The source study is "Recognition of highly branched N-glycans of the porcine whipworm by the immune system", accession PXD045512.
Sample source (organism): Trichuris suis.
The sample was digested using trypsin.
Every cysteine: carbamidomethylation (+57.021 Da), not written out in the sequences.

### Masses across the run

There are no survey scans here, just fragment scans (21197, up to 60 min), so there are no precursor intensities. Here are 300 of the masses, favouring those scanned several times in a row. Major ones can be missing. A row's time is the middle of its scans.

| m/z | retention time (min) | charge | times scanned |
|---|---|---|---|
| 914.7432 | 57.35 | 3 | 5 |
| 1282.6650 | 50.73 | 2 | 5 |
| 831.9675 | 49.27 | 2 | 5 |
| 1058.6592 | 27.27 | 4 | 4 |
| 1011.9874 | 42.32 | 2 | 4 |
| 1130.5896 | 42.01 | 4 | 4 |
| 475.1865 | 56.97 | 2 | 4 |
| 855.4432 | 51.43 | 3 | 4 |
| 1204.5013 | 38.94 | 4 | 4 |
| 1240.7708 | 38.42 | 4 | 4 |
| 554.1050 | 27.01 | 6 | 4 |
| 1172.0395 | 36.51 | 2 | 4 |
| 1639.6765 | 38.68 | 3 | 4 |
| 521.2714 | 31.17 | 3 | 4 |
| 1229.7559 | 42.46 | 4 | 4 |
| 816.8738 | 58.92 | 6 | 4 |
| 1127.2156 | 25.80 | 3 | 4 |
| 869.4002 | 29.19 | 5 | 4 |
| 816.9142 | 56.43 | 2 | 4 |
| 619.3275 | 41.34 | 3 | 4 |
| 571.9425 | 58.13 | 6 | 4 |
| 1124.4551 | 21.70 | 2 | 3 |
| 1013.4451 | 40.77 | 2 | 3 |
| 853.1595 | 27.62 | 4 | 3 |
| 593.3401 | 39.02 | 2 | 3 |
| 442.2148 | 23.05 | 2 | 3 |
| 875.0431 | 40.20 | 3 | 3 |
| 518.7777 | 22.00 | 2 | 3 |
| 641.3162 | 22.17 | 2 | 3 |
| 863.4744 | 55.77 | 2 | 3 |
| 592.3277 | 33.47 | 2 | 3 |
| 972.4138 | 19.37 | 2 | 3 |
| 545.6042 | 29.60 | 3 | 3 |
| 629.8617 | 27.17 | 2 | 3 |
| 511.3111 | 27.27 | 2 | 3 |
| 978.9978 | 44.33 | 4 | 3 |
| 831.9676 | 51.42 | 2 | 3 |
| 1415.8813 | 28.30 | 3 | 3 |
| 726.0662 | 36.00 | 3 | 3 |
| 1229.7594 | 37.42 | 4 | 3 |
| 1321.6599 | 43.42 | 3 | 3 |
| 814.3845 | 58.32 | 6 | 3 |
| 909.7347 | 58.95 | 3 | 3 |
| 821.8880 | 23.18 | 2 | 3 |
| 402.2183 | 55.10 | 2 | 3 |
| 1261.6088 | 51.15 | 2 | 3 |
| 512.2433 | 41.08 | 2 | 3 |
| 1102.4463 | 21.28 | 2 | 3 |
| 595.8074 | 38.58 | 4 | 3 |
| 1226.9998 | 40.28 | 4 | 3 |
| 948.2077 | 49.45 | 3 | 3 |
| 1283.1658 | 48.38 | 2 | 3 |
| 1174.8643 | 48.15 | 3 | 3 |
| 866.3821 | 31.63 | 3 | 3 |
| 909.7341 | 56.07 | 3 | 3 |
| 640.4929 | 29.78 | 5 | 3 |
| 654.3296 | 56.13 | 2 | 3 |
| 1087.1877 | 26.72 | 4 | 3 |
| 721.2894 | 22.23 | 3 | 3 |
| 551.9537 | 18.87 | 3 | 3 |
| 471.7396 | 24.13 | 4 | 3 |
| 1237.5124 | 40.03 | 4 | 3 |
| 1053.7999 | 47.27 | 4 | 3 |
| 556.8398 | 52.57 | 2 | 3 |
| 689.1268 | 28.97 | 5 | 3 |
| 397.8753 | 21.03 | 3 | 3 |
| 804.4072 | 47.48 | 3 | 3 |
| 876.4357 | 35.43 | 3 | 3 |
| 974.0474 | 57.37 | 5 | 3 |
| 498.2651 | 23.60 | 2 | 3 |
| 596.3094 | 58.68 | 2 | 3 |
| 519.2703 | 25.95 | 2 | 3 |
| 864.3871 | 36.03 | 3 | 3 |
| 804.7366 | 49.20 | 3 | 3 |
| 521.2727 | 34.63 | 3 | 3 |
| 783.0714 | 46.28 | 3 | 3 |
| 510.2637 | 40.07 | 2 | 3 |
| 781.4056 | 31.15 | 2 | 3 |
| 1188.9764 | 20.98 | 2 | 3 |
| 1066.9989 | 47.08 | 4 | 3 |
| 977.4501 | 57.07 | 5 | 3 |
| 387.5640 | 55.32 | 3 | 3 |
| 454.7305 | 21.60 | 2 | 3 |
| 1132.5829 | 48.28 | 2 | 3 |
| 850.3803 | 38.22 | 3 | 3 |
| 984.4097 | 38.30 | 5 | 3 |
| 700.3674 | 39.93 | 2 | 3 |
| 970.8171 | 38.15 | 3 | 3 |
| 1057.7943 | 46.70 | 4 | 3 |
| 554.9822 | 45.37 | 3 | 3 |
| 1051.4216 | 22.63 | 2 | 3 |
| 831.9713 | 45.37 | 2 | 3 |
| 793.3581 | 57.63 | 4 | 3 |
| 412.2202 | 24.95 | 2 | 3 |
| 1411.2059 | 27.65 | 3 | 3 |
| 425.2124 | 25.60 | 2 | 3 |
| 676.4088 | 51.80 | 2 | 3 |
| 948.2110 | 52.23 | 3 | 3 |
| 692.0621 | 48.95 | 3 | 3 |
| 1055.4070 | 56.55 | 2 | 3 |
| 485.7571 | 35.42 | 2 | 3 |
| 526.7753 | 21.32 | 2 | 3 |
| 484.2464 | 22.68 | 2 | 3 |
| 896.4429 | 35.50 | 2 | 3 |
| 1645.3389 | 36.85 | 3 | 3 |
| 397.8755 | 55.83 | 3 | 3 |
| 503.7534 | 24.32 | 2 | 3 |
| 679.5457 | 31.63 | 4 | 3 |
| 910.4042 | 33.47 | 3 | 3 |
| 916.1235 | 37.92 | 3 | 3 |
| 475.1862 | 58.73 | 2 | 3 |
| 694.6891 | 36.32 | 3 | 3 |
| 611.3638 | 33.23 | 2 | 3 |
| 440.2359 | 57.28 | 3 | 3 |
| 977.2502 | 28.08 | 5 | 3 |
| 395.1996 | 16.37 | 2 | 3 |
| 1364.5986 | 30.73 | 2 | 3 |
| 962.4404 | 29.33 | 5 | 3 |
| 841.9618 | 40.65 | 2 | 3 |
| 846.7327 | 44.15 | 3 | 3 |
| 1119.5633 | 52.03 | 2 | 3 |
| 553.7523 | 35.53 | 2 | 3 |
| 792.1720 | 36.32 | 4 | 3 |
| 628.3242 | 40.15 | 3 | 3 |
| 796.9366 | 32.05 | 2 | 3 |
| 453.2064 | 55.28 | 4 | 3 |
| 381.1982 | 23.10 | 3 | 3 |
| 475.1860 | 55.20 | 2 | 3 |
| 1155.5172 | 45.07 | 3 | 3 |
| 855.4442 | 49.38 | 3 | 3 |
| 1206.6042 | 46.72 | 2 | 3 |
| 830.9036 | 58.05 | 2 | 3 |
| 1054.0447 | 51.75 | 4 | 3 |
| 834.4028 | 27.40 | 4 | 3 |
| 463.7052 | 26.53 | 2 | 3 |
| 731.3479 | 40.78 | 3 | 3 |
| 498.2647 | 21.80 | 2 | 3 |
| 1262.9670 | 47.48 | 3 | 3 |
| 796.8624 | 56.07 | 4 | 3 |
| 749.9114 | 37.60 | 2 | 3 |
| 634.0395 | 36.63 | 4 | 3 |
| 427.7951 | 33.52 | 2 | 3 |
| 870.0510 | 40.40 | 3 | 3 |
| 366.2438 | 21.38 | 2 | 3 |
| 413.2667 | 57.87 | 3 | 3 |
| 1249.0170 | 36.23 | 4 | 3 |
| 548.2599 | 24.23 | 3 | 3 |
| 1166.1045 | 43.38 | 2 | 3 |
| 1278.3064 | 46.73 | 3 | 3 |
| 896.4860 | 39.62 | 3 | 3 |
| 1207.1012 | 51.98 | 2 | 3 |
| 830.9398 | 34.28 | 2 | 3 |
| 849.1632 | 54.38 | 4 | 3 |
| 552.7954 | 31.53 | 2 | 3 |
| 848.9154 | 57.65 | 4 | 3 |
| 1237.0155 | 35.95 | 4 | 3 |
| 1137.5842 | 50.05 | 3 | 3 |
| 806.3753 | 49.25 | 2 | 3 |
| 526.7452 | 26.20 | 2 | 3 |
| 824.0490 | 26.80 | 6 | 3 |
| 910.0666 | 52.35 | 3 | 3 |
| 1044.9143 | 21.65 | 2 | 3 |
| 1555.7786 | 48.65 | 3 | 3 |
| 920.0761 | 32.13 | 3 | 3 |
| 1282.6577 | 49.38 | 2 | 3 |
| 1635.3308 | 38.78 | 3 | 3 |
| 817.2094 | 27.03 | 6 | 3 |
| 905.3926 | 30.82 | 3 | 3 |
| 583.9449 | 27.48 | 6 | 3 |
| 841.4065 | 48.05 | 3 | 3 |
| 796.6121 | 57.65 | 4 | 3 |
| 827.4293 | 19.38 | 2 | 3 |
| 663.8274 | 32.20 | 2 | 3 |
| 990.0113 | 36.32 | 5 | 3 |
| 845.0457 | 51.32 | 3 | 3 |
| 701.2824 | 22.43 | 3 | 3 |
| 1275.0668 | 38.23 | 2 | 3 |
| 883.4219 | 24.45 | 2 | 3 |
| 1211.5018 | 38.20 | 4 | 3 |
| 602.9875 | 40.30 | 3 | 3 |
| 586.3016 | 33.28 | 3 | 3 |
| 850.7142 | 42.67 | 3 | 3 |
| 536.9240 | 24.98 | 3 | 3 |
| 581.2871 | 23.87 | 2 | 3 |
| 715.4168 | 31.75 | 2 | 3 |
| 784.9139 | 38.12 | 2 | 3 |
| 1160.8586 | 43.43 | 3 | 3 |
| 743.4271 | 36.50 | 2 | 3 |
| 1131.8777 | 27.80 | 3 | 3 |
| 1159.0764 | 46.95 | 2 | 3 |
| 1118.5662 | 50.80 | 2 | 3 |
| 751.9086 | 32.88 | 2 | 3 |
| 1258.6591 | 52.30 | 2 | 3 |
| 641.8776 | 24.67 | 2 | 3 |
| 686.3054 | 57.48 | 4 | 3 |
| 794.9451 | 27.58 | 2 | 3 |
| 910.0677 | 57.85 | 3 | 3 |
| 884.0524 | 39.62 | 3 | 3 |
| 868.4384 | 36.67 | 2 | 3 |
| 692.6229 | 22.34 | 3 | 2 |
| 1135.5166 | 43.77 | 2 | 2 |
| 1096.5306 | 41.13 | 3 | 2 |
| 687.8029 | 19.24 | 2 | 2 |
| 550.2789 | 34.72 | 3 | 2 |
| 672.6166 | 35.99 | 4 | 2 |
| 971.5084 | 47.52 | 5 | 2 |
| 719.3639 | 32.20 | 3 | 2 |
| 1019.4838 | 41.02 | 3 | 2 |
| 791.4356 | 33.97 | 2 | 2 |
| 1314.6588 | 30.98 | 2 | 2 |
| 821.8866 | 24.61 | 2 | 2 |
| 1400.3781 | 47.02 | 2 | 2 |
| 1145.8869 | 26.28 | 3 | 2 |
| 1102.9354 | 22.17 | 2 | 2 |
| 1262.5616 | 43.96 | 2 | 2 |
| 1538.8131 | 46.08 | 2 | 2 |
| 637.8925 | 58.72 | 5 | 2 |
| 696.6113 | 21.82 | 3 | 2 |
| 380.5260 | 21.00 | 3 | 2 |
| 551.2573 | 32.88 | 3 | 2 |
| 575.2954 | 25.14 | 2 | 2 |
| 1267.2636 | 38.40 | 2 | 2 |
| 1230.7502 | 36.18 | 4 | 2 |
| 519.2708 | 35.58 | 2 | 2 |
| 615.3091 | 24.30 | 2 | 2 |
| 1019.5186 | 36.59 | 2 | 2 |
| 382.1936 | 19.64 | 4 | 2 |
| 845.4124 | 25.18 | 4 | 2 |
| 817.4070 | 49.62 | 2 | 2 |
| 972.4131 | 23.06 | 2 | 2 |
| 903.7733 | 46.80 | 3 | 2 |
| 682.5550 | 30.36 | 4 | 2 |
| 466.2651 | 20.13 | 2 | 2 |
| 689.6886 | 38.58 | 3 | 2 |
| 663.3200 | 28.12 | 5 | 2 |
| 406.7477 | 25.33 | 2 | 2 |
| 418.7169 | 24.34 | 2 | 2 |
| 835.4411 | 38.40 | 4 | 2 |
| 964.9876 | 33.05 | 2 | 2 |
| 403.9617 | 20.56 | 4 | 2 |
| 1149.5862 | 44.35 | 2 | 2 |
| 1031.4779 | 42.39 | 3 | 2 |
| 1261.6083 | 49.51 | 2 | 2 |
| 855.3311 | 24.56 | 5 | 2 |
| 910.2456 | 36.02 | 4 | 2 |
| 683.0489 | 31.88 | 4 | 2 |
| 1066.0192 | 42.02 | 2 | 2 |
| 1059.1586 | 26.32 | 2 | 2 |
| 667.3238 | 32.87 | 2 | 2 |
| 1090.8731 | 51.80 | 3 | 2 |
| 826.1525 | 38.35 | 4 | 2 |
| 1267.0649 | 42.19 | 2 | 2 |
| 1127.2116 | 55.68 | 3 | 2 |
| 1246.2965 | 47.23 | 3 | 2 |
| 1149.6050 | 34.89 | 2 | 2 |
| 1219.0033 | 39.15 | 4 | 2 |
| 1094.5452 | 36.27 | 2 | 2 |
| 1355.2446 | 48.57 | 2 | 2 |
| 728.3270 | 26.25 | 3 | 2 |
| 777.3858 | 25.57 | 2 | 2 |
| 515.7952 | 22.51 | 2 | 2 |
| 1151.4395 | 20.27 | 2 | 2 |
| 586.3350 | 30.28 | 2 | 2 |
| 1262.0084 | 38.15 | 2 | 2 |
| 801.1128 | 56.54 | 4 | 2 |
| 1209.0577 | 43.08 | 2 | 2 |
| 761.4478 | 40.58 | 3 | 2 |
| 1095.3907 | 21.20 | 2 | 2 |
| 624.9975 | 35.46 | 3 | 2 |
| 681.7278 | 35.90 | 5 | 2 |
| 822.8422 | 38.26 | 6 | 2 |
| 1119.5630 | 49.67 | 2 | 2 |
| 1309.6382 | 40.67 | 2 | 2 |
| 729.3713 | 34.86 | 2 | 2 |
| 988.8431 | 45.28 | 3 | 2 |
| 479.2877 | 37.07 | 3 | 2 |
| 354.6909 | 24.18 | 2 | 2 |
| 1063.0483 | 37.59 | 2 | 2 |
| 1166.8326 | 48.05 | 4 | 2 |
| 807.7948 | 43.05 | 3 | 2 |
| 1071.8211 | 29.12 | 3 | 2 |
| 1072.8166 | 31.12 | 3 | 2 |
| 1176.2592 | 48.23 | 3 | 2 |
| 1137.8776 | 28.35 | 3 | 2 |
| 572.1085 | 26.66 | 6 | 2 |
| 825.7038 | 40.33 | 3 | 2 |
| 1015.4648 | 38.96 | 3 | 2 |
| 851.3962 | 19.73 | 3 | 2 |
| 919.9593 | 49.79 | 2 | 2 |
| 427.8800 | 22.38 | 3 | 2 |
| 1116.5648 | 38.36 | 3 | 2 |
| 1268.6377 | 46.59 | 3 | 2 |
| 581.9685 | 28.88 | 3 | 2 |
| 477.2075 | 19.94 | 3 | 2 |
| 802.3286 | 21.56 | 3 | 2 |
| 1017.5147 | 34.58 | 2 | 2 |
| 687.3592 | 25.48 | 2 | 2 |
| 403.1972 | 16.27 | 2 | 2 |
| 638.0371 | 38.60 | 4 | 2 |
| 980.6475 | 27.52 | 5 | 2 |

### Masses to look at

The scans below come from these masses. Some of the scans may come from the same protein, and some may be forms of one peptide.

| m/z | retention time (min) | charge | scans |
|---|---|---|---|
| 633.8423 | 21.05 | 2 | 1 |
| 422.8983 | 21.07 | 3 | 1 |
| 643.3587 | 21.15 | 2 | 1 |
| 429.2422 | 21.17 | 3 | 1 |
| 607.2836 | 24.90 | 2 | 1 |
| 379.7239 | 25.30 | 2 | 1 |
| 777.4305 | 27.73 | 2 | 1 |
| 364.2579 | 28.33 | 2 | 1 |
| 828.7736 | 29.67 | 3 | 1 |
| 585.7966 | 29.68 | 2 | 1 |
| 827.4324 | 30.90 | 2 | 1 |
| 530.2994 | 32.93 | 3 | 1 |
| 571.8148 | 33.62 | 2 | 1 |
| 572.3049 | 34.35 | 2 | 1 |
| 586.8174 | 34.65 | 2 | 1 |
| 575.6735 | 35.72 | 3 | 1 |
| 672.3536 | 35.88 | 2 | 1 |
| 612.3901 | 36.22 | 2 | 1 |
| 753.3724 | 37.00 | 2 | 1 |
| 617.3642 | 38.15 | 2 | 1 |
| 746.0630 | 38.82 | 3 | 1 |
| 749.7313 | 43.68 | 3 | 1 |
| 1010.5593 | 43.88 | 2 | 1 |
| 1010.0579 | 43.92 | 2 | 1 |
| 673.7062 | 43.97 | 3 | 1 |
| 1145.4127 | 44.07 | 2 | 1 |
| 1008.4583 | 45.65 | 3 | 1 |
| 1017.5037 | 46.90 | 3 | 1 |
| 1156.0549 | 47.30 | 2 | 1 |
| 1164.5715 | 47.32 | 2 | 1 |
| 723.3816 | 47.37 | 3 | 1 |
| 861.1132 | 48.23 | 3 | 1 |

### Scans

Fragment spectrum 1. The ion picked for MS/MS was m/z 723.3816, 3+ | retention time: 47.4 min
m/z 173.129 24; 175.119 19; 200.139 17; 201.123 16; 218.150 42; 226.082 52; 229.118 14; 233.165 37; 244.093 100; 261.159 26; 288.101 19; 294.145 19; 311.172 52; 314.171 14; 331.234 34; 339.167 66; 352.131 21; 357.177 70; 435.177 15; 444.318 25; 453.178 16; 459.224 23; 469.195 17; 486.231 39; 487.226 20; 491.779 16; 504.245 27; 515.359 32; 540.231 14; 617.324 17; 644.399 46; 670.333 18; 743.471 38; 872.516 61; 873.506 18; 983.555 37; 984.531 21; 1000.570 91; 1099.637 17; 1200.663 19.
Marked peaks:
  200.14 y2-H2O
  201.12 y2-NH3
  218.15 y2
  226.08 b2-H2O
  229.12 int EV
  233.17 int IF-CO
  244.09 b2
  261.16 int IF
  314.17 int EAL
  331.23 y3
  339.17 b3-H2O
  352.13 int FGM[+15.9949]
  357.18 b3
  444.32 y4
  453.18 int FGM[+15.9949]T
  486.23 b4-H2O
  491.78 y9-H2O^2+
  504.25 b4
  515.36 y5
  617.32 b5
  644.40 y6
  743.47 y7
  872.52 y8
  1000.57 y9
  1099.64 y10
Candidate: ENIFIFGM[+15.9949]TVQEVEALLAK - 99%

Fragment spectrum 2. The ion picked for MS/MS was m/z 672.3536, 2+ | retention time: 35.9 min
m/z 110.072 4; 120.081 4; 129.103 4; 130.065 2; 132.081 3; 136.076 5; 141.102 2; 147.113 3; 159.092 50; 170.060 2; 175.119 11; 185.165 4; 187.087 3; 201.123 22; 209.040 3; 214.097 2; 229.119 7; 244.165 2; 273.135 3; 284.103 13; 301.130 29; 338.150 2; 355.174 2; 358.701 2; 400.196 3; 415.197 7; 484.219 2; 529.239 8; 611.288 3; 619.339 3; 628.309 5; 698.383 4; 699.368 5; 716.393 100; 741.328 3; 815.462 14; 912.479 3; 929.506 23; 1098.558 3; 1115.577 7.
Marked peaks:
  159.09 imm W
  175.12 y1
  201.12 a2
  229.12 b2
  273.14 int WN-CO
  301.13 int WN
  358.70 y6^2+
  400.20 int WNV
  415.20 b3
  529.24 b4
  611.29 b5-NH3
  619.34 y5
  628.31 b5
  698.38 y6-H2O
  699.37 y6-NH3
  716.39 y6
  815.46 y7
  912.48 y8-NH3
  929.51 y8
  1098.56 y9-NH3
  1115.58 y9
Candidate: DIWNVPTTLER - 99%

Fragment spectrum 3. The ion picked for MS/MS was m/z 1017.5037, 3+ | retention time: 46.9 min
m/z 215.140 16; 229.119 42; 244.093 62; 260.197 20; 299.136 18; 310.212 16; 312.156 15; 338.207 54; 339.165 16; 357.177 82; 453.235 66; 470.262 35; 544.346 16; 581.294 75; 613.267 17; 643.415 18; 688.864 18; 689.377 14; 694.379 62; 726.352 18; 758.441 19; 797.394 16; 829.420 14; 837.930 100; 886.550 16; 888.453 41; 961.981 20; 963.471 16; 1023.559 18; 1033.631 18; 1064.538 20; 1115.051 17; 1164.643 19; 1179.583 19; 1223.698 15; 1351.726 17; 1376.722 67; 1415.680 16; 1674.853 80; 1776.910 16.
Marked peaks:
  229.12 int ID
  244.09 int DQ
  260.20 y2
  299.14 int PSN
  310.21 a3
  338.21 b3
  357.18 int IDQ
  453.24 b4
  470.26 int IIDQ
  544.35 y5
  581.29 b5
  643.42 y6
  688.86 y12^2+
  694.38 b6
  758.44 y7
  829.42 y15-NH3^2+
  837.93 y15^2+
  888.45 y16^2+
  961.98 y17^2+
  963.47 b9-H2O
  1164.64 y10
  1376.72 y12
  1674.85 y15
Candidate: [-17.0265]-QIIDQIETGFFTPSNPDMFKDVANVLK - 90%

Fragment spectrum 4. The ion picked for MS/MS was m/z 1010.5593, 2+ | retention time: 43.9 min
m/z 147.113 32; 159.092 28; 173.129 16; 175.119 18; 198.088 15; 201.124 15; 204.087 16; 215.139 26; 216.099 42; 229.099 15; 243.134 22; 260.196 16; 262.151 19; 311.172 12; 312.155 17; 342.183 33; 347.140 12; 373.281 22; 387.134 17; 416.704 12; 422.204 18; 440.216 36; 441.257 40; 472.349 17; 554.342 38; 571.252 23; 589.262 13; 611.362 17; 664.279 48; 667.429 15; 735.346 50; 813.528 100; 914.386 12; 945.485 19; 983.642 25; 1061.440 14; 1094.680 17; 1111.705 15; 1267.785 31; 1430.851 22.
Marked peaks:
  147.11 y1
  173.13 int LS-CO
  198.09 int SQ-H2O
  201.12 int LS
  215.14 a2
  216.10 int SQ
  229.10 int PM
  243.13 b2
  260.20 y2
  312.16 b3-H2O
  342.18 int IPM
  347.14 int SQM
  373.28 y3
  440.22 b4-H2O
  472.35 y4
  554.34 int PMLVI
  571.25 b5-H2O
  589.26 b5
  813.53 y7
  983.64 y9
  1094.68 y10-NH3
  1111.71 y10
  1267.79 y12
  1430.85 y13
Candidate: ELSQMYGVQGIPMLVIIK as its M+1 isotope - 99%

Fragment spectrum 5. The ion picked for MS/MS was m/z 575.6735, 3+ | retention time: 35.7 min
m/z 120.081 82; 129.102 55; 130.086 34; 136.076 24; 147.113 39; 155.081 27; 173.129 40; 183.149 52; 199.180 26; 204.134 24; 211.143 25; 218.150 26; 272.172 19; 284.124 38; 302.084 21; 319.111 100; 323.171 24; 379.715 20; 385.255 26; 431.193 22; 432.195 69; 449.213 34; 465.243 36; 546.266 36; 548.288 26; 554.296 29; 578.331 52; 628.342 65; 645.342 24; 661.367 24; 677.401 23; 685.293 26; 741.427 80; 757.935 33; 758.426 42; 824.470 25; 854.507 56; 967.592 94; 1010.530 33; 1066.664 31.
Marked peaks:
  183.15 a2
  211.14 b2
  272.17 y2
  379.72 b7^2+
  385.26 y3
  449.21 int PVDH
  465.24 int DHVL
  546.27 int PPVDH
  628.34 y5
  661.37 int PVDHVL
  741.43 y6
  757.94 y13^2+
  758.43 b7
  854.51 y7
  967.59 y8
  1066.66 y9
Candidate: LPPVDHVLILNELPR - 99%

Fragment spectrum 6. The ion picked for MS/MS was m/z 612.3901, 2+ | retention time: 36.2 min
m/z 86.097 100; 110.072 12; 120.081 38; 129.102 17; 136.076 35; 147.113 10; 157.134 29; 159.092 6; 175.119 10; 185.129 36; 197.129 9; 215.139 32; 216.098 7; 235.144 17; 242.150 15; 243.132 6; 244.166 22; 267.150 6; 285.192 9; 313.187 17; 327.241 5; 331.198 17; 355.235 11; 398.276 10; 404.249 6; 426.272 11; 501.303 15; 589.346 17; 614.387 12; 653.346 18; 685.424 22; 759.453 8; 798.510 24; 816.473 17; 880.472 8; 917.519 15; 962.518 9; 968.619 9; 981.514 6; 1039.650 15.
Marked peaks:
  86.10 imm L/I
  129.10 y1-H2O
  147.11 y1
  157.13 a2
  185.13 b2
  242.15 int AGL
  244.17 y2
  285.19 a4
  313.19 b4
  331.20 y3
  355.24 int AGLL
  398.28 a5
  426.27 b5
  501.30 y5
  614.39 y6
  685.42 y7
  798.51 y8
  968.62 y10
  1039.65 y11
Candidate: LAAGLLAIGLSPK - 99%

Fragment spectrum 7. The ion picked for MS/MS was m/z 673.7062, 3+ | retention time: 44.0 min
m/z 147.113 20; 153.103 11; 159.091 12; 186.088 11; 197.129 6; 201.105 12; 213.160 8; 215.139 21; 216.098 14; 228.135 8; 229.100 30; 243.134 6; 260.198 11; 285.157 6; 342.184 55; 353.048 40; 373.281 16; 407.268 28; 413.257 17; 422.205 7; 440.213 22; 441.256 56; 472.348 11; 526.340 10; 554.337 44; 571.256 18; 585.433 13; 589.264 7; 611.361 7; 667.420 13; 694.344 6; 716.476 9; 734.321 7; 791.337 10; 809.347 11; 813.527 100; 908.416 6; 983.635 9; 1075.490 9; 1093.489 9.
Marked peaks:
  147.11 y1
  186.09 int QG
  201.11 int PM-CO
  213.16 int LV
  215.14 a2
  216.10 int SQ
  228.14 int VQ
  229.10 int PM
  243.13 b2
  260.20 y2
  285.16 int GVQ
  342.18 int IPM
  373.28 y3
  407.27 y7^2+
  440.21 b4-H2O
  441.26 int PMLV
  472.35 y4
  554.34 int PMLVI
  571.26 b5-H2O
  585.43 y5
  589.26 b5
  667.42 int PMLVII
  716.48 y6
  734.32 b6-H2O
  791.34 b7-H2O
  809.35 b7
  813.53 y7
  908.42 b8
  983.64 y9
  1075.49 b10-H2O
  1093.49 b10
Candidate: ELSQMYGVQGIPMLVIIK - 99%

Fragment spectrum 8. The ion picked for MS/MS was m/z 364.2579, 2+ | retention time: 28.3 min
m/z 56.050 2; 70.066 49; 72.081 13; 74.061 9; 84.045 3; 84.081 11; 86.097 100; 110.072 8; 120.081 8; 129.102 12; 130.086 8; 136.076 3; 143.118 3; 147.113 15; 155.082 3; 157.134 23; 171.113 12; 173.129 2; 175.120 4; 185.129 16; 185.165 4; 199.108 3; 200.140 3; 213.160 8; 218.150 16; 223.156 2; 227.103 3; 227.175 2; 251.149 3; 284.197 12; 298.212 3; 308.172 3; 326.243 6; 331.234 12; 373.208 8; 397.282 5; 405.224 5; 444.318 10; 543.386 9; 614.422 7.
Marked peaks:
  72.08 imm V
  84.08 imm K-NH3
  86.10 imm L/I
  129.10 y1-H2O
  130.09 y1-NH3
  143.12 int AV-CO
  147.11 y1
  157.13 a2
  171.11 int AV
  185.13 b2
  185.17 int VL-CO
  200.14 y2-H2O
  213.16 int VL
  218.15 y2
  227.18 int LL
  284.20 b3
  298.21 int LLA
  326.24 int VLL
  331.23 y3
  397.28 b4
  444.32 y4
  543.39 y5
  614.42 y6
Candidate: LAVLLAK - 99%

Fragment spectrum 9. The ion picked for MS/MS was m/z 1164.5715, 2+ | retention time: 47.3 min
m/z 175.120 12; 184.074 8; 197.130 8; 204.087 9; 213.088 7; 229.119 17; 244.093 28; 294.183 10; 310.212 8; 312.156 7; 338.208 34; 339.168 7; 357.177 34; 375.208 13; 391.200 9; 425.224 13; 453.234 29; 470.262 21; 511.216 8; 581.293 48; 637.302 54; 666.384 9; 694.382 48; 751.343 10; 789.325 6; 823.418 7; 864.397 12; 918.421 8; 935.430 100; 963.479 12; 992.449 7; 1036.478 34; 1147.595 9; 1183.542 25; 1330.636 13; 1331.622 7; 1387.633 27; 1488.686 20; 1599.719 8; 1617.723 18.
Marked peaks:
  213.09 int PD
  229.12 int ID
  244.09 int DQ
  294.18 y2
  338.21 b3-NH3
  357.18 int IDQ
  425.22 y3
  453.23 b4-NH3
  470.26 b4
  511.22 int PSNPD
  581.29 b5-NH3
  637.30 y5
  694.38 b6-NH3
  751.34 y6
  823.42 b7-NH3
  918.42 y8-NH3
  935.43 y8
  1036.48 y9
  1183.54 y10
  1330.64 y11
  1387.63 y12
  1488.69 y13
  1599.72 y14-H2O
  1617.72 y14
Candidate: QIIDQIETGFFTPSNPDMFK - 90%

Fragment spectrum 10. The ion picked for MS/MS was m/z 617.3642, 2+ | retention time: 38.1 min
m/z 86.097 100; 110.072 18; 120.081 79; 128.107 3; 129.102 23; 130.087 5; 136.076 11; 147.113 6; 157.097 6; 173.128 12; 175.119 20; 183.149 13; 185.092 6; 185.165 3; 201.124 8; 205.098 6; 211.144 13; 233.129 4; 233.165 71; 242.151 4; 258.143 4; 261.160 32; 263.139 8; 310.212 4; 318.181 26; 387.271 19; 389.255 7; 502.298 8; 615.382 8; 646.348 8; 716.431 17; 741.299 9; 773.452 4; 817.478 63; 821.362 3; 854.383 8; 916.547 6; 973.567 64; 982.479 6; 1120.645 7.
Marked peaks:
  86.10 imm L/I
  120.08 imm F
  129.10 int GV-CO
  157.10 int GV
  173.13 int VT-CO
  175.12 y1
  201.12 int VT
  205.10 int FG
  233.17 a2
  258.14 int GVT
  261.16 b2
  318.18 b3
  387.27 y3
  502.30 y4
  615.38 y5
  716.43 y6
  817.48 y7
  916.55 y8
  973.57 y9
  1120.65 y10
Candidate: LFGVTTLDLVR - 99%

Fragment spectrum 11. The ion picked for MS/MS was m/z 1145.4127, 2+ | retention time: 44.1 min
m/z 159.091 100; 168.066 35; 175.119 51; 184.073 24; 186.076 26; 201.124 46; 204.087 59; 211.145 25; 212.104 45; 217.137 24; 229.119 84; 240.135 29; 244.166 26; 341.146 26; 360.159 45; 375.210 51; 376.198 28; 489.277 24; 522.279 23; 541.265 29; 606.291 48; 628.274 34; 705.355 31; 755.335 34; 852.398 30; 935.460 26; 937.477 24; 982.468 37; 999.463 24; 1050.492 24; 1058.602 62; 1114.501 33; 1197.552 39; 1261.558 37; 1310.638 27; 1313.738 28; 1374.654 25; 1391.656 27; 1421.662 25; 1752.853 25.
Marked peaks: none
Candidate: no reliable match

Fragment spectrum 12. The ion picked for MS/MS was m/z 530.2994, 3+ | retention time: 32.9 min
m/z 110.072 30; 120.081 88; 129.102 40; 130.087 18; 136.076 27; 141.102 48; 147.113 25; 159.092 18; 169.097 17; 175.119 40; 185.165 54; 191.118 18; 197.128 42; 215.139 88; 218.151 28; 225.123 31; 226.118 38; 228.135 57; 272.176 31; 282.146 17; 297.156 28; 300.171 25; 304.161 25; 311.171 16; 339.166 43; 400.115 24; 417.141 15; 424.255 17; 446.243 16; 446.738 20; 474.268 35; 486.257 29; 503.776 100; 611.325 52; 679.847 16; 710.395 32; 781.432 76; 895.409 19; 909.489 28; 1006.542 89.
Marked peaks:
  110.07 imm H
  175.12 y1
  215.14 a2
  225.12 b2-H2O
  226.12 int PQ
  228.14 int LGG
  282.15 b3-H2O
  297.16 int PQA
  304.16 y2
  339.17 b4-H2O
  446.24 y8-H2O^2+
  446.74 y8-NH3^2+
  474.27 y4
  503.78 y9^2+
  611.33 y5
  710.40 y6
  781.43 y7
  909.49 y8
  1006.54 y9
Candidate: ELGGLLPQAVHGLER - 99%

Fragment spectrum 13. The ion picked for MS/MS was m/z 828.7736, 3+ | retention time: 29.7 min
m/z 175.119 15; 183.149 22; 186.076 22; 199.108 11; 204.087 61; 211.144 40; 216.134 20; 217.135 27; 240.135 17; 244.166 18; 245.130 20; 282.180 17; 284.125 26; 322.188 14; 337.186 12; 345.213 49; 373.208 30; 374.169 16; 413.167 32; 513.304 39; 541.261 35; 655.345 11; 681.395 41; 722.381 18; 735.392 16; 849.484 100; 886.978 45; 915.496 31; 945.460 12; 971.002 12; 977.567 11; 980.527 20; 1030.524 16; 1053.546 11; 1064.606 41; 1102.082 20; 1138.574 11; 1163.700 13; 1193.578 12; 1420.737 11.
Marked peaks:
  183.15 a2
  199.11 int PT
  211.14 b2
  216.13 int SK
  217.14 int PF-CO
  240.14 int APA
  245.13 int PF
  282.18 b3
  284.13 int EGP
  337.19 int PAPA
  345.21 y3
  374.17 int PFE
  513.30 y5
  655.35 b6
  681.40 y7
  735.39 y8-NH3
  849.48 y9
  886.98 y18^2+
  915.50 y19^2+
  971.00 y20-H2O^2+
  977.57 y10
  1053.55 y21^2+
  1064.61 y11
  1102.08 y22^2+
  1163.70 y12
  1193.58 b12
  1420.74 b14
Candidate: LPAPFEGPPSAEQVSKPAPAPAPTK - 99%

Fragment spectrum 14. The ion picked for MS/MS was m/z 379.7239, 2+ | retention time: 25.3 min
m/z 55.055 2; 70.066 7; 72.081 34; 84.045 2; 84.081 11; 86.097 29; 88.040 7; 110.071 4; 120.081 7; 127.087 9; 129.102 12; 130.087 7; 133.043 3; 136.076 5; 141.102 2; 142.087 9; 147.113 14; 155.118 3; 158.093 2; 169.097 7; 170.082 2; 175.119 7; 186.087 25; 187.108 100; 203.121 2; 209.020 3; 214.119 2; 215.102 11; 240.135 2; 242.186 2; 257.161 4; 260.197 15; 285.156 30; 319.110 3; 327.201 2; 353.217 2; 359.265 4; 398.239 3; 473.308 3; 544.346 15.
Marked peaks:
  72.08 imm V
  84.08 imm K-NH3
  86.10 imm L/I
  88.04 a1
  129.10 y1-H2O
  130.09 y1-NH3
  147.11 y1
  158.09 int AN-CO
  186.09 int AN
  187.11 a2
  214.12 int NV
  215.10 b2
  242.19 y2-H2O
  260.20 y2
  285.16 int VAN
  327.20 int NVL
  359.27 y3
  398.24 int ANVL
  473.31 y4
  544.35 y5
Candidate: DVANVLK - 99%

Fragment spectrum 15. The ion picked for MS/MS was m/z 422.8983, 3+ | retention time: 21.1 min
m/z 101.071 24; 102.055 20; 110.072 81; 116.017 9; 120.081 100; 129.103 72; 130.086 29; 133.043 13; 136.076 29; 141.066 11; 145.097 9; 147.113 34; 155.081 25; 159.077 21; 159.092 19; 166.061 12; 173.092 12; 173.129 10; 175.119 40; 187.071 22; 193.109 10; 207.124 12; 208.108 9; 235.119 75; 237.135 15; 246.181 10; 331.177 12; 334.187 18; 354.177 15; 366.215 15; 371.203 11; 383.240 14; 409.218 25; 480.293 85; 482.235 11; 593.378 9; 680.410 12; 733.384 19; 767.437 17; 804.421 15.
Marked peaks:
  101.07 a1
  110.07 imm H
  129.10 y1-H2O
  130.09 y1-NH3
  147.11 y1
  246.18 y2
  334.19 int PHV
  354.18 b4-H2O
  366.22 y3-NH3
  383.24 y3
  480.29 y4
  482.24 b5-H2O
  593.38 y5
  680.41 y6
  767.44 y7
Candidate: QAATQSSLPHVK - 99%

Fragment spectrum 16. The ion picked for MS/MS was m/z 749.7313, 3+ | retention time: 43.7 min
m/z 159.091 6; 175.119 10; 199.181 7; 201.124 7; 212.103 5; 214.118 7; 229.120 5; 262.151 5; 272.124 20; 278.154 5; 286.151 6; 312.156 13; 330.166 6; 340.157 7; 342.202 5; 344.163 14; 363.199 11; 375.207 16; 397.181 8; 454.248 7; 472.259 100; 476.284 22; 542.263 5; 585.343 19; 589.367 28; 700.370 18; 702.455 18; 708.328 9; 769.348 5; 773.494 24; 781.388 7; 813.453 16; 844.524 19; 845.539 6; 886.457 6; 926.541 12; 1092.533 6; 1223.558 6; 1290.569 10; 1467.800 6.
Marked peaks:
  175.12 y1
  201.12 b2
  262.15 y2
  312.16 b3-H2O
  330.17 b3
  363.20 y3
  476.28 y4
  589.37 y5
  702.46 y6
  773.49 y7
  844.52 y8
  886.46 b8
  1290.57 b12
Candidate: LSEIDSQIDSSDLAAILLTSR - 99%
Another precursor seems to contribute: GDVLGPNQPVDMVLLDIPPMK, 3+, precursor 750.06. Ions: b3 272.12, y2 278.15, y3 375.21, y4 472.26, y5 585.34, y6 700.37, b8 781.39, y7 813.45, y8 926.54, b11 1092.53, y13 1467.80

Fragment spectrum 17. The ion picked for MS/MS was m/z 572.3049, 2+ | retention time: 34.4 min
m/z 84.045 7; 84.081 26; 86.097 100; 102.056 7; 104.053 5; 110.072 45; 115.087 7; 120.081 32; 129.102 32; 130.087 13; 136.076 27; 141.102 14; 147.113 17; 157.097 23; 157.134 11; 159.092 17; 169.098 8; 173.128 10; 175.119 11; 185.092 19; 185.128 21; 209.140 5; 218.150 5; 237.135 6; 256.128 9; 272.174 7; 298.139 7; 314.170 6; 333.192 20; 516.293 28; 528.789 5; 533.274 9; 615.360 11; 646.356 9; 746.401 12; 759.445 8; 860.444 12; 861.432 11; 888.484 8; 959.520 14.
Marked peaks:
  84.05 imm E-H2O
  84.08 imm K-NH3
  86.10 imm L/I
  102.06 imm E
  129.10 y1-H2O
  130.09 y1-NH3
  141.10 int PA-CO
  147.11 y1
  157.10 a2
  157.13 int LA-CO
  159.09 imm W
  169.10 int PA
  185.09 b2
  185.13 int LA
  256.13 b3
  298.14 int PAQ[+0.9840]
  314.17 int AQ[+0.9840]L
  333.19 y2
  528.79 y9^2+
  533.27 y4
  646.36 y5
  759.45 y6
  888.48 y7
  959.52 y8
Candidate: SPAQ[+0.9840]LLAEWK - 99%

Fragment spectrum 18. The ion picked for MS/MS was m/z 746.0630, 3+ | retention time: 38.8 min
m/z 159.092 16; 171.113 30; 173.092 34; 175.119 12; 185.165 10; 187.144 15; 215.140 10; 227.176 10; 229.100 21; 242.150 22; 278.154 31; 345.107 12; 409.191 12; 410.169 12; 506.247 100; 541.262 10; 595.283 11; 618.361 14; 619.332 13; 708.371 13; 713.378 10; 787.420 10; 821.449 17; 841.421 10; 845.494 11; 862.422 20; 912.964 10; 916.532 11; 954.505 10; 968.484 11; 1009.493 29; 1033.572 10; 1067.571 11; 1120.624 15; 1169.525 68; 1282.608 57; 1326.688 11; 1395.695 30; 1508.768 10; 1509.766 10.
Marked peaks:
  171.11 b2
  618.36 y5
  862.42 y7
  912.96 y16^2+
  968.48 y17-NH3^2+
  1009.49 y8
  1169.53 y9
  1282.61 y10
  1395.70 y11
  1508.77 y12
  1509.77 y12 isotope
Candidate: GILQGTSALLLCFDESEVRK - 90%

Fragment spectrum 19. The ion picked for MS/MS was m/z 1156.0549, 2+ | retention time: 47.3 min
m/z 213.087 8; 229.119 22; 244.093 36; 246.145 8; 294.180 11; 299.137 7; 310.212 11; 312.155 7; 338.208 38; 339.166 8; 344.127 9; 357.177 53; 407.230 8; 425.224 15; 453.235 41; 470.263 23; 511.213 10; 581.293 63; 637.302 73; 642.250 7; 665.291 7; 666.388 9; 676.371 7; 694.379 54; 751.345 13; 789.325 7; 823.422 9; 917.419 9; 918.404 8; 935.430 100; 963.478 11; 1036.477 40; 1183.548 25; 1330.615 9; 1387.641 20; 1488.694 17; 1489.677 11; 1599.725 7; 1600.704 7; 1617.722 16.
Compared with scan 9, this peptide measures about 17.03 Da lighter. Recurring here: that scan's y6, y8, y9, y10, y11, y12, y13 and y14. Shifted by that mass: scan 9's b4 to 453.24.
Marked peaks:
  213.09 int PD
  229.12 int ID
  244.09 int DQ
  294.18 y2
  299.14 int PSN
  310.21 a3
  338.21 b3
  344.13 int PDM
  357.18 int IDQ
  425.22 y3
  453.24 b4
  470.26 int IIDQ
  511.21 int PSNPD
  581.29 b5
  637.30 y5
  676.37 b6-H2O
  694.38 b6
  751.35 y6
  823.42 b7
  917.42 y8-H2O
  918.40 y8-NH3
  935.43 y8
  963.48 b9-H2O
  1036.48 y9
  1183.55 y10
  1330.62 y11
  1387.64 y12
  1488.69 y13
  1599.73 y14-H2O
  1600.70 y14-NH3
  1617.72 y14
Candidate: [-17.0265]-QIIDQIETGFFTPSNPDMFK - 99%

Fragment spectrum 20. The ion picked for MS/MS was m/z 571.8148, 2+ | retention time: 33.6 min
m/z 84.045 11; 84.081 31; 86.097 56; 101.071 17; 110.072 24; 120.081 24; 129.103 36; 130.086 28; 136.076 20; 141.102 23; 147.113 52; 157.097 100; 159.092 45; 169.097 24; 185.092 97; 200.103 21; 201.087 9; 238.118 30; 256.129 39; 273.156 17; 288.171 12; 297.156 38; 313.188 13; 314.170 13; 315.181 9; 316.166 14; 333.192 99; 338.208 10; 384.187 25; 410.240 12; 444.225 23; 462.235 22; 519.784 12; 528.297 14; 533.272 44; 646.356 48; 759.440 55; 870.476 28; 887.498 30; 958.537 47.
Compared with scan 17, the neutral mass is about 0.98 Da lighter. Shared peaks include that scan's b2, b3, y1, y2, y4, y5 and y6. Shifted by that mass, divided by the ion's charge: that scan's y7 to 887.50, y8 to 958.54, y9^2+ to 528.30.
Marked peaks:
  84.05 imm E-H2O
  84.08 imm K-NH3
  86.10 imm L/I
  101.07 imm Q
  129.10 y1-H2O
  130.09 y1-NH3
  141.10 int PA-CO
  147.11 y1
  157.10 a2
  159.09 imm W
  169.10 int PA
  185.09 b2
  200.10 int AQ
  201.09 int AE
  238.12 b3-H2O
  256.13 b3
  297.16 int PAQ
  313.19 int AQL
  314.17 int LAE
  315.18 y2-H2O
  316.17 y2-NH3
  333.19 y2
  384.19 b4
  410.24 int PAQL
  444.23 y3-H2O
  462.24 y3
  519.78 y9-NH3^2+
  528.30 y9^2+
  533.27 y4
  646.36 y5
  759.44 y6
  870.48 y7-NH3
  887.50 y7
  958.54 y8
Candidate: SPAQLLAEWK - 99%

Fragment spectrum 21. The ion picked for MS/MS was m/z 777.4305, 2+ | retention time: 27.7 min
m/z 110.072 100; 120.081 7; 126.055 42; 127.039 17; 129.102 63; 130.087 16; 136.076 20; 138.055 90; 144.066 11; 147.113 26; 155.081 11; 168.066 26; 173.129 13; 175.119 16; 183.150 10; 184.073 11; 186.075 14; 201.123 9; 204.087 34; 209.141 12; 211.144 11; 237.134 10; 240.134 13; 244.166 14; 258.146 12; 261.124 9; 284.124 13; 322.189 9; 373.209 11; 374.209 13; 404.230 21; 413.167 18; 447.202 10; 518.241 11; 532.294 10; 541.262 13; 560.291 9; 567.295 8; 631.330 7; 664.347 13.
Marked peaks: none
Candidate: unknown

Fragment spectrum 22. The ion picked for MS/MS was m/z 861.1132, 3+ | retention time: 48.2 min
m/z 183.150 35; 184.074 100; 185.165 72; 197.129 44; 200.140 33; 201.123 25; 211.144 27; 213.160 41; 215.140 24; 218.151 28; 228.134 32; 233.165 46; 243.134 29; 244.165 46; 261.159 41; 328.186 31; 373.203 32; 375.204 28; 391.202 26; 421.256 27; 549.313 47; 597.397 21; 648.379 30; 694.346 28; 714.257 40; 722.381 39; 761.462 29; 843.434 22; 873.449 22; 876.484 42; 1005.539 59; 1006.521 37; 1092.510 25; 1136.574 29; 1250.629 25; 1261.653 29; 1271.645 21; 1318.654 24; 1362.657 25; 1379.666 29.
Marked peaks:
  185.17 a2
  213.16 b2
  328.19 b3
  375.20 int VQF
  421.26 y3
  549.31 y4
  648.38 y5
  761.46 y6
  876.48 y7
  1005.54 y8
  1136.57 y9
  1250.63 y10
  1362.66 y11-NH3
  1379.67 y11
Candidate: VLDYLAVSEVIENMEDLVQFVR - 99%

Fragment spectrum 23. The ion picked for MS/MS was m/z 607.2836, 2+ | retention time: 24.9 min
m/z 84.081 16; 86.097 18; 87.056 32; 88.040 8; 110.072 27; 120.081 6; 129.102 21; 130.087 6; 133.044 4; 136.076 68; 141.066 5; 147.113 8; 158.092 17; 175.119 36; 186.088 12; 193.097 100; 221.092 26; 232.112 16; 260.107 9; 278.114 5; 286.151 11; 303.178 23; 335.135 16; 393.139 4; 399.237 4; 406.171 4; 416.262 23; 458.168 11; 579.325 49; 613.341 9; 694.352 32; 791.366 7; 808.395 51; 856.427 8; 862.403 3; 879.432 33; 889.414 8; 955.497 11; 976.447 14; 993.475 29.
Marked peaks:
  86.10 imm L/I
  87.06 imm N
  88.04 imm D
  136.08 imm Y
  158.09 y1-NH3
  175.12 y1
  186.09 int NA
  193.10 a2
  221.09 b2
  278.11 int YN
  286.15 y2-NH3
  303.18 y2
  335.14 b3
  393.14 int NDY
  399.24 y3-NH3
  406.17 b4
  416.26 y3
  579.33 y4
  694.35 y5
  791.37 y6-NH3
  808.40 y6
  862.40 y7-NH3
  879.43 y7
  976.45 y8-NH3
  993.48 y8
Candidate: GYNANDYIQR - 99%

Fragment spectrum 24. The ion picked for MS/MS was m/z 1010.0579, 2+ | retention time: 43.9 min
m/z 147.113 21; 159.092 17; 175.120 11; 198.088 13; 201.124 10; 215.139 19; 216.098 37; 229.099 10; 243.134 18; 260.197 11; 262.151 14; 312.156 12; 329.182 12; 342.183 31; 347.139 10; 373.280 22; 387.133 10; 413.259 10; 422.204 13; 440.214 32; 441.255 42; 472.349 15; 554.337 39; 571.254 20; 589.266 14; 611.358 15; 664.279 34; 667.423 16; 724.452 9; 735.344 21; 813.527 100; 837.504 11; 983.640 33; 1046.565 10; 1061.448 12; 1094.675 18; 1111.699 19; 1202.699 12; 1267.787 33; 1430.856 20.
Same neutral mass as scan 7, at another charge and at about the same time. The peaks in common include that scan's b2, b5, y1, y2, y3, y4, y7 and y9.
Marked peaks:
  147.11 y1
  198.09 int SQ-H2O
  201.12 int LS
  215.14 a2
  216.10 int SQ
  229.10 int PM
  243.13 b2
  260.20 y2
  312.16 b3-H2O
  329.18 int LSQ
  342.18 int IPM
  347.14 int SQM
  373.28 y3
  440.21 b4-H2O
  441.26 int PMLV
  472.35 y4
  554.34 int PMLVI
  571.25 b5-H2O
  589.27 b5
  667.42 int PMLVII
  813.53 y7
  983.64 y9
  1094.68 y10-NH3
  1111.70 y10
  1267.79 y12
  1430.86 y13
Candidate: ELSQMYGVQGIPMLVIIK - 99%

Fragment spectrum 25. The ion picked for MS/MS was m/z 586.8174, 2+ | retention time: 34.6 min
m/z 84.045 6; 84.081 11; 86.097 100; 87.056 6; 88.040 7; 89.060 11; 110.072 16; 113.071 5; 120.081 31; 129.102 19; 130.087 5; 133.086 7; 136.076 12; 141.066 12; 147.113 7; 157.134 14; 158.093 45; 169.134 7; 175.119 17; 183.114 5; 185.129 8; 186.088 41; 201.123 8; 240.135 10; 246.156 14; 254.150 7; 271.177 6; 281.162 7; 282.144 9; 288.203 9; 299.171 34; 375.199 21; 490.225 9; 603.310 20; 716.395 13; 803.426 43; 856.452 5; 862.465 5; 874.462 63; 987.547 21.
Marked peaks:
  84.05 imm E-H2O
  86.10 imm L/I
  87.06 a1
  88.04 imm D
  157.13 int AL-CO
  158.09 a2
  175.12 y1
  183.11 int SL-H2O
  185.13 int AL
  186.09 b2
  201.12 int SL
  246.16 y2
  271.18 a3
  281.16 b3-H2O
  282.14 b3-NH3
  299.17 b3
  375.20 y3
  490.23 y4
  603.31 y5
  716.40 y6
  803.43 y7
  856.45 y8-H2O
  874.46 y8
  987.55 y9
Candidate: NALASLLDEAR - 99%

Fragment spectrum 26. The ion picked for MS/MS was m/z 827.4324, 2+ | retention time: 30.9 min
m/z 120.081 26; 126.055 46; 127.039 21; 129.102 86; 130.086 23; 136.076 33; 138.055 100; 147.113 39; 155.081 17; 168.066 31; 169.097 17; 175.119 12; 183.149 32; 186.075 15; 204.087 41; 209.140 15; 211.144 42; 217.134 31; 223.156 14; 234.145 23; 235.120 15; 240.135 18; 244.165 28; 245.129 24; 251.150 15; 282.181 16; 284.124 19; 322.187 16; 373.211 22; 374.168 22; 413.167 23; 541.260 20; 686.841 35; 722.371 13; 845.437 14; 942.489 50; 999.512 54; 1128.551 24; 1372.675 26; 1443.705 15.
Compared with scan 13, the neutral mass is about 830.45 Da lighter. The peaks in common include that scan's b2 and b3. Shifted by that mass: scan 13's y10 to 147.11 (y1 here).
Marked peaks:
  120.08 imm F
  129.10 y1-H2O
  130.09 y1-NH3
  147.11 y1
  183.15 a2
  211.14 b2
  234.15 y2
  282.18 b3
  284.12 int EGP
  374.17 int PFE
  686.84 y13^2+
  845.44 y8
  942.49 y9
  999.51 y10
  1128.55 y11
  1372.68 y13
  1443.71 y14
Candidate: LPAPFEGPPSAEQVSK - 99%

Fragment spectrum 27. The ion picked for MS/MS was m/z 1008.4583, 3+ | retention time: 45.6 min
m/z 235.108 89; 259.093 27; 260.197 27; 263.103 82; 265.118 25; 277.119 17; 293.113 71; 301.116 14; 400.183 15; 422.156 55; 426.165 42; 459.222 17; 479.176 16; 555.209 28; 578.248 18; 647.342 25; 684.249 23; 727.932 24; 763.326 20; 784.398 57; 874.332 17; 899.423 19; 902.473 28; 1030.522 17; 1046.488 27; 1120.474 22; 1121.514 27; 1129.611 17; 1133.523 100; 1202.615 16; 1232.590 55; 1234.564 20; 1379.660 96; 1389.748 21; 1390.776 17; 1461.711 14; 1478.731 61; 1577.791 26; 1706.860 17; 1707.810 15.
Marked peaks:
  235.11 a2
  259.09 int EE
  260.20 y2
  263.10 b2
  265.12 int YE-CO
  277.12 int FE
  293.11 int YE
  301.12 int GQD
  400.18 int VGQD
  422.16 int YEE
  426.17 b3
  479.18 int DSFE
  555.21 b4
  647.34 y6
  684.25 b5
  784.40 y7
  899.42 y8
  1046.49 y9
  1133.52 y10
  1232.59 y11
  1379.66 y12
  1461.71 y13-NH3
  1478.73 y13
  1577.79 y14
  1706.86 y15
Candidate: DFYEEVGQDSFEVVFVSFDHSANDLK - 99%

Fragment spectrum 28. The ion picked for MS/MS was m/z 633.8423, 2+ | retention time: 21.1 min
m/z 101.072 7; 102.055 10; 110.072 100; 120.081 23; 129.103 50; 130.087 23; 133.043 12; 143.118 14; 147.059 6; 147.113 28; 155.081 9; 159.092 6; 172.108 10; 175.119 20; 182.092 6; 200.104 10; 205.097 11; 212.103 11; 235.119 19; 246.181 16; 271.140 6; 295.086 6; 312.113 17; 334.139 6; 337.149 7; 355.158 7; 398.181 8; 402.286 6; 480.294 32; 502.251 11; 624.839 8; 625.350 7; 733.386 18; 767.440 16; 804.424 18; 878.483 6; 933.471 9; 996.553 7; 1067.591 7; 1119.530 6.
The same neutral mass as scan 15, in a different charge state and at about the same time. Recurring here: that scan's y1, y2, y4 and y7.
Marked peaks:
  101.07 a1
  110.07 imm H
  129.10 y1-H2O
  130.09 y1-NH3
  147.11 y1
  172.11 a2
  182.09 b2-H2O
  200.10 b2
  235.12 int PH
  246.18 y2
  271.14 b3
  355.16 b4-NH3
  480.29 y4
  502.25 b10-H2O^2+
  624.84 parent-H2O^2+
  767.44 y7
  878.48 y8-NH3
  996.55 y9
  1067.59 y10
Candidate: QAATQSSLPHVK - 99%

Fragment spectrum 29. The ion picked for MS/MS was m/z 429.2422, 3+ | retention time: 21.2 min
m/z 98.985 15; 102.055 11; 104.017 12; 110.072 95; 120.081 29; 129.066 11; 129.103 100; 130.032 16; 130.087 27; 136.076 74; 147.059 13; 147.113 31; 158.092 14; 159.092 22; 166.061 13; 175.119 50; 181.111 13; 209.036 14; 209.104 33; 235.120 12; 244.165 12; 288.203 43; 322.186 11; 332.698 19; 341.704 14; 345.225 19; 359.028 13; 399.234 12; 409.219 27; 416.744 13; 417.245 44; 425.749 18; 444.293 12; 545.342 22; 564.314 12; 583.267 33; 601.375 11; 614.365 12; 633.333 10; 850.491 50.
Marked peaks:
  110.07 imm H
  129.07 b2
  158.09 y1-NH3
  175.12 y1
  332.70 y6-H2O^2+
  341.70 y6^2+
  345.23 y3
  409.22 int AHTV
  416.74 y8-H2O^2+
  425.75 y8^2+
  444.29 y4
  545.34 y5
  850.49 y8
Candidate: AGVAHPAHTVLGR - 99%

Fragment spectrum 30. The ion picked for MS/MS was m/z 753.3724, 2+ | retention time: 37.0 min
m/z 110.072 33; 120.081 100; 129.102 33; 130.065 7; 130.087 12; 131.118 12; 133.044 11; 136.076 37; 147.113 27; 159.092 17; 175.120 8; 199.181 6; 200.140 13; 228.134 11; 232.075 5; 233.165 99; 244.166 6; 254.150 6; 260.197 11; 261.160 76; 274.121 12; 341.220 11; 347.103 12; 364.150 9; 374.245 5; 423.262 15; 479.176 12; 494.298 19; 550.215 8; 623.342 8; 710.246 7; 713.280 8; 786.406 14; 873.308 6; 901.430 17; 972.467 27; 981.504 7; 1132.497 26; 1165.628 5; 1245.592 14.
Marked peaks:
  120.08 imm F
  129.10 y1-H2O
  130.09 y1-NH3
  133.04 imm C(cam)
  136.08 imm Y
  147.11 y1
  232.08 int CA
  233.17 a2
  260.20 y2
  261.16 b2
  274.12 int LC
  347.10 int CAD
  364.15 int YEA
  374.25 b3
  423.26 y3
  479.18 int ADYE
  494.30 y4
  623.34 y5
  786.41 y6
  901.43 y7
  972.47 y8
  1132.50 y9
  1245.59 y10
Candidate: FLLCADYEAYIK - 99%

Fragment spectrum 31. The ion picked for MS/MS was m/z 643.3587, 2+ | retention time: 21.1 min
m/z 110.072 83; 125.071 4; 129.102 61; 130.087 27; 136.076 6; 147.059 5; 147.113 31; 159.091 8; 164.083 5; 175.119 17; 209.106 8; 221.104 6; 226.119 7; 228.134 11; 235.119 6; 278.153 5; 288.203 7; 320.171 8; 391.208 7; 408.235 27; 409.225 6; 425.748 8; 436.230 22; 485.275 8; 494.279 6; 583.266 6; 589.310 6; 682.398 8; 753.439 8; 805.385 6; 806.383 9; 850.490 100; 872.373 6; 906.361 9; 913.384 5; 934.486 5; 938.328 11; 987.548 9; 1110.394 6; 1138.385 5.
The same neutral mass as scan 29, in a different charge state and at about the same time. Recurring here: that scan's y1, y8 and y8^2+.
Marked peaks:
  110.07 imm H
  175.12 y1
  228.13 b3
  235.12 int HP
  408.24 a5
  425.75 y8^2+
  436.23 b5
  485.28 y9-H2O^2+
  494.28 y9^2+
  682.40 y6
  753.44 y7
  850.49 y8
  987.55 y9
Candidate: AGVAHPAHTVLGR - 99%

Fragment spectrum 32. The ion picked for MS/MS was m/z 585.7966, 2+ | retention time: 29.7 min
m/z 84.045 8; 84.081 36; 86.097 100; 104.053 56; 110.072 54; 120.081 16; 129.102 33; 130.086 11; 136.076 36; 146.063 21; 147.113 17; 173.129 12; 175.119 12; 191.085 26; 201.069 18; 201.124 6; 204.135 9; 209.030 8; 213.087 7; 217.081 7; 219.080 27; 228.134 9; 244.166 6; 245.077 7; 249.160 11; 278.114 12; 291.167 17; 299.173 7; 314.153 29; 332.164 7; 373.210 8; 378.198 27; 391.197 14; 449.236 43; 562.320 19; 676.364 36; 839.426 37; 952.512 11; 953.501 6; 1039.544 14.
Marked peaks:
  84.08 imm K-NH3
  86.10 imm L/I
  104.05 imm M
  129.10 y1-H2O
  130.09 y1-NH3
  136.08 imm Y
  147.11 y1
  173.13 int SL-CO
  191.09 a2
  201.07 b2-H2O
  201.12 int SL
  204.14 y2
  219.08 b2
  228.13 int NI
  278.11 int YN
  291.17 y3
  299.17 int NIA
  314.15 b3-H2O
  332.16 b3
  378.20 y4
  391.20 int LYN
  449.24 y5
  562.32 y6
  676.36 y7
  839.43 y8
  952.51 y9
  1039.54 y10
Candidate: MSLYNIASSGK - 99%

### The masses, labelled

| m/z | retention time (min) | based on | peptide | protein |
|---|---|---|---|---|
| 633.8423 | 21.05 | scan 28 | QAATQSSLPHVK | Alpha-1,4 glucan phosphorylase (A0A085NIT5) |
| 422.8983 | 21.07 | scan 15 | QAATQSSLPHVK | Alpha-1,4 glucan phosphorylase (A0A085NIT5) |
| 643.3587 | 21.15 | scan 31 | AGVAHPAHTVLGR | Vinculin (A0A085NKM3) |
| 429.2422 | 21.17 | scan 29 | AGVAHPAHTVLGR | Vinculin (A0A085NKM3) |
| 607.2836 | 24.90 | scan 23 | GYNANDYIQR | Alpha-1,4 glucan phosphorylase (A0A085NIT5) |
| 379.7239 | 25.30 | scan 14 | DVANVLK | Alpha-1,4 glucan phosphorylase (A0A085NIT5) |
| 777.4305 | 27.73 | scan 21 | no label | - |
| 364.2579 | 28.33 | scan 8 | LAVLLAK | Vinculin (A0A085NKM3) |
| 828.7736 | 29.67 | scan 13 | LPAPFEGPPSAEQVSKPAPAPAPTK | Alpha-1,4 glucan phosphorylase (A0A085NIT5) |
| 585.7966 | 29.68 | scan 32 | MSLYNIASSGK | Alpha-1,4 glucan phosphorylase (A0A085NIT5) |
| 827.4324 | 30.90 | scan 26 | LPAPFEGPPSAEQVSK | Alpha-1,4 glucan phosphorylase (A0A085NIT5) |
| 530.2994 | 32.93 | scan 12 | ELGGLLPQAVHGLER | Vinculin (A0A085NKM3) |
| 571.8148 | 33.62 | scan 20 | SPAQLLAEWK | protein-disulfide reductase (A0A085MF70) |
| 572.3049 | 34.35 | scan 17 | SPAQ[+0.9840]LLAEWK | protein-disulfide reductase (A0A085MF70) |
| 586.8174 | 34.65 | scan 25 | NALASLLDEAR | Vinculin (A0A085NKM3) |
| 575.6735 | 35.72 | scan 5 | LPPVDHVLILNELPR | Uncharacterized protein (A0A085NJV3) |
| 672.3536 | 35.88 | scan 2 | DIWNVPTTLER | Alpha-1,4 glucan phosphorylase (A0A085NIT5) |
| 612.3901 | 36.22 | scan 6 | LAAGLLAIGLSPK | Uncharacterized protein (A0A085NJV3) |
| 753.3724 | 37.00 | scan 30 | FLLCADYEAYIK | Alpha-1,4 glucan phosphorylase (A0A085NIT5) |
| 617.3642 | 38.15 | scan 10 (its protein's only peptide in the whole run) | LFGVTTLDLVR | Malate dehydrogenase, mitochondrial (A0A085NAX5) (rests on one peptide) |
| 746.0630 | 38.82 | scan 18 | GILQGTSALLLCFDESEVRK | Vinculin (A0A085NKM3) |
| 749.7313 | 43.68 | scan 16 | LSEIDSQIDSSDLAAILLTSR | Uncharacterized protein (A0A085NJV3) |
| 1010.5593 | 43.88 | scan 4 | ELSQMYGVQGIPMLVIIK as its M+1 isotope | protein-disulfide reductase (A0A085MF70) |
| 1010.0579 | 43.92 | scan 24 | ELSQMYGVQGIPMLVIIK | protein-disulfide reductase (A0A085MF70) |
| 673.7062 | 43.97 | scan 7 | ELSQMYGVQGIPMLVIIK | protein-disulfide reductase (A0A085MF70) |
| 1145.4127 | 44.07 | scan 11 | no label | - |
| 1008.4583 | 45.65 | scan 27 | DFYEEVGQDSFEVVFVSFDHSANDLK | protein-disulfide reductase (A0A085MF70) |
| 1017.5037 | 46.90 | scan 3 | [-17.0265]-QIIDQIETGFFTPSNPDMFKDVANVLK | Alpha-1,4 glucan phosphorylase (A0A085NIT5) |
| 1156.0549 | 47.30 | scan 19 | [-17.0265]-QIIDQIETGFFTPSNPDMFK | Alpha-1,4 glucan phosphorylase (A0A085NIT5) |
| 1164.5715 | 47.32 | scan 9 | QIIDQIETGFFTPSNPDMFK | Alpha-1,4 glucan phosphorylase (A0A085NIT5) |
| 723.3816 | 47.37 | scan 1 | ENIFIFGM[+15.9949]TVQEVEALLAK | Alpha-1,4 glucan phosphorylase (A0A085NIT5) |
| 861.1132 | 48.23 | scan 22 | VLDYLAVSEVIENMEDLVQFVR | Vinculin (A0A085NKM3) |

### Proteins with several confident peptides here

- Scans 1, 2, 3, 9, 13, 14, 15, 19, 23, 26, 28, 30 and 32: 11 peptides of Alpha-1,4 glucan phosphorylase (M514_10296, A0A085NIT5). These scans cover residues 1075-1103, 1109-1135, 1140-1151, 1169-1179 and 1192-1239 of its 1818 residues.
- Scans 4, 7, 17, 20, 24 and 27: 3 peptides of protein-disulfide reductase (M513_03305, A0A085MF70). These scans cover residues 53-78, 100-117 and 138-147 of its 152 residues.
- Scans 5, 6 and 16: 3 peptides of Uncharacterized protein (M514_09665, A0A085NJV3). These scans cover residues 314-326, 447-467 and 853-867 of its 886 residues.
- Scans 8, 12, 18, 22, 25, 29 and 31: 6 peptides of Vinculin (M514_08978, A0A085NKM3). These scans cover residues 271-290, 298-319, 525-552, 592-602 and 1280-1286 of its 1395 residues.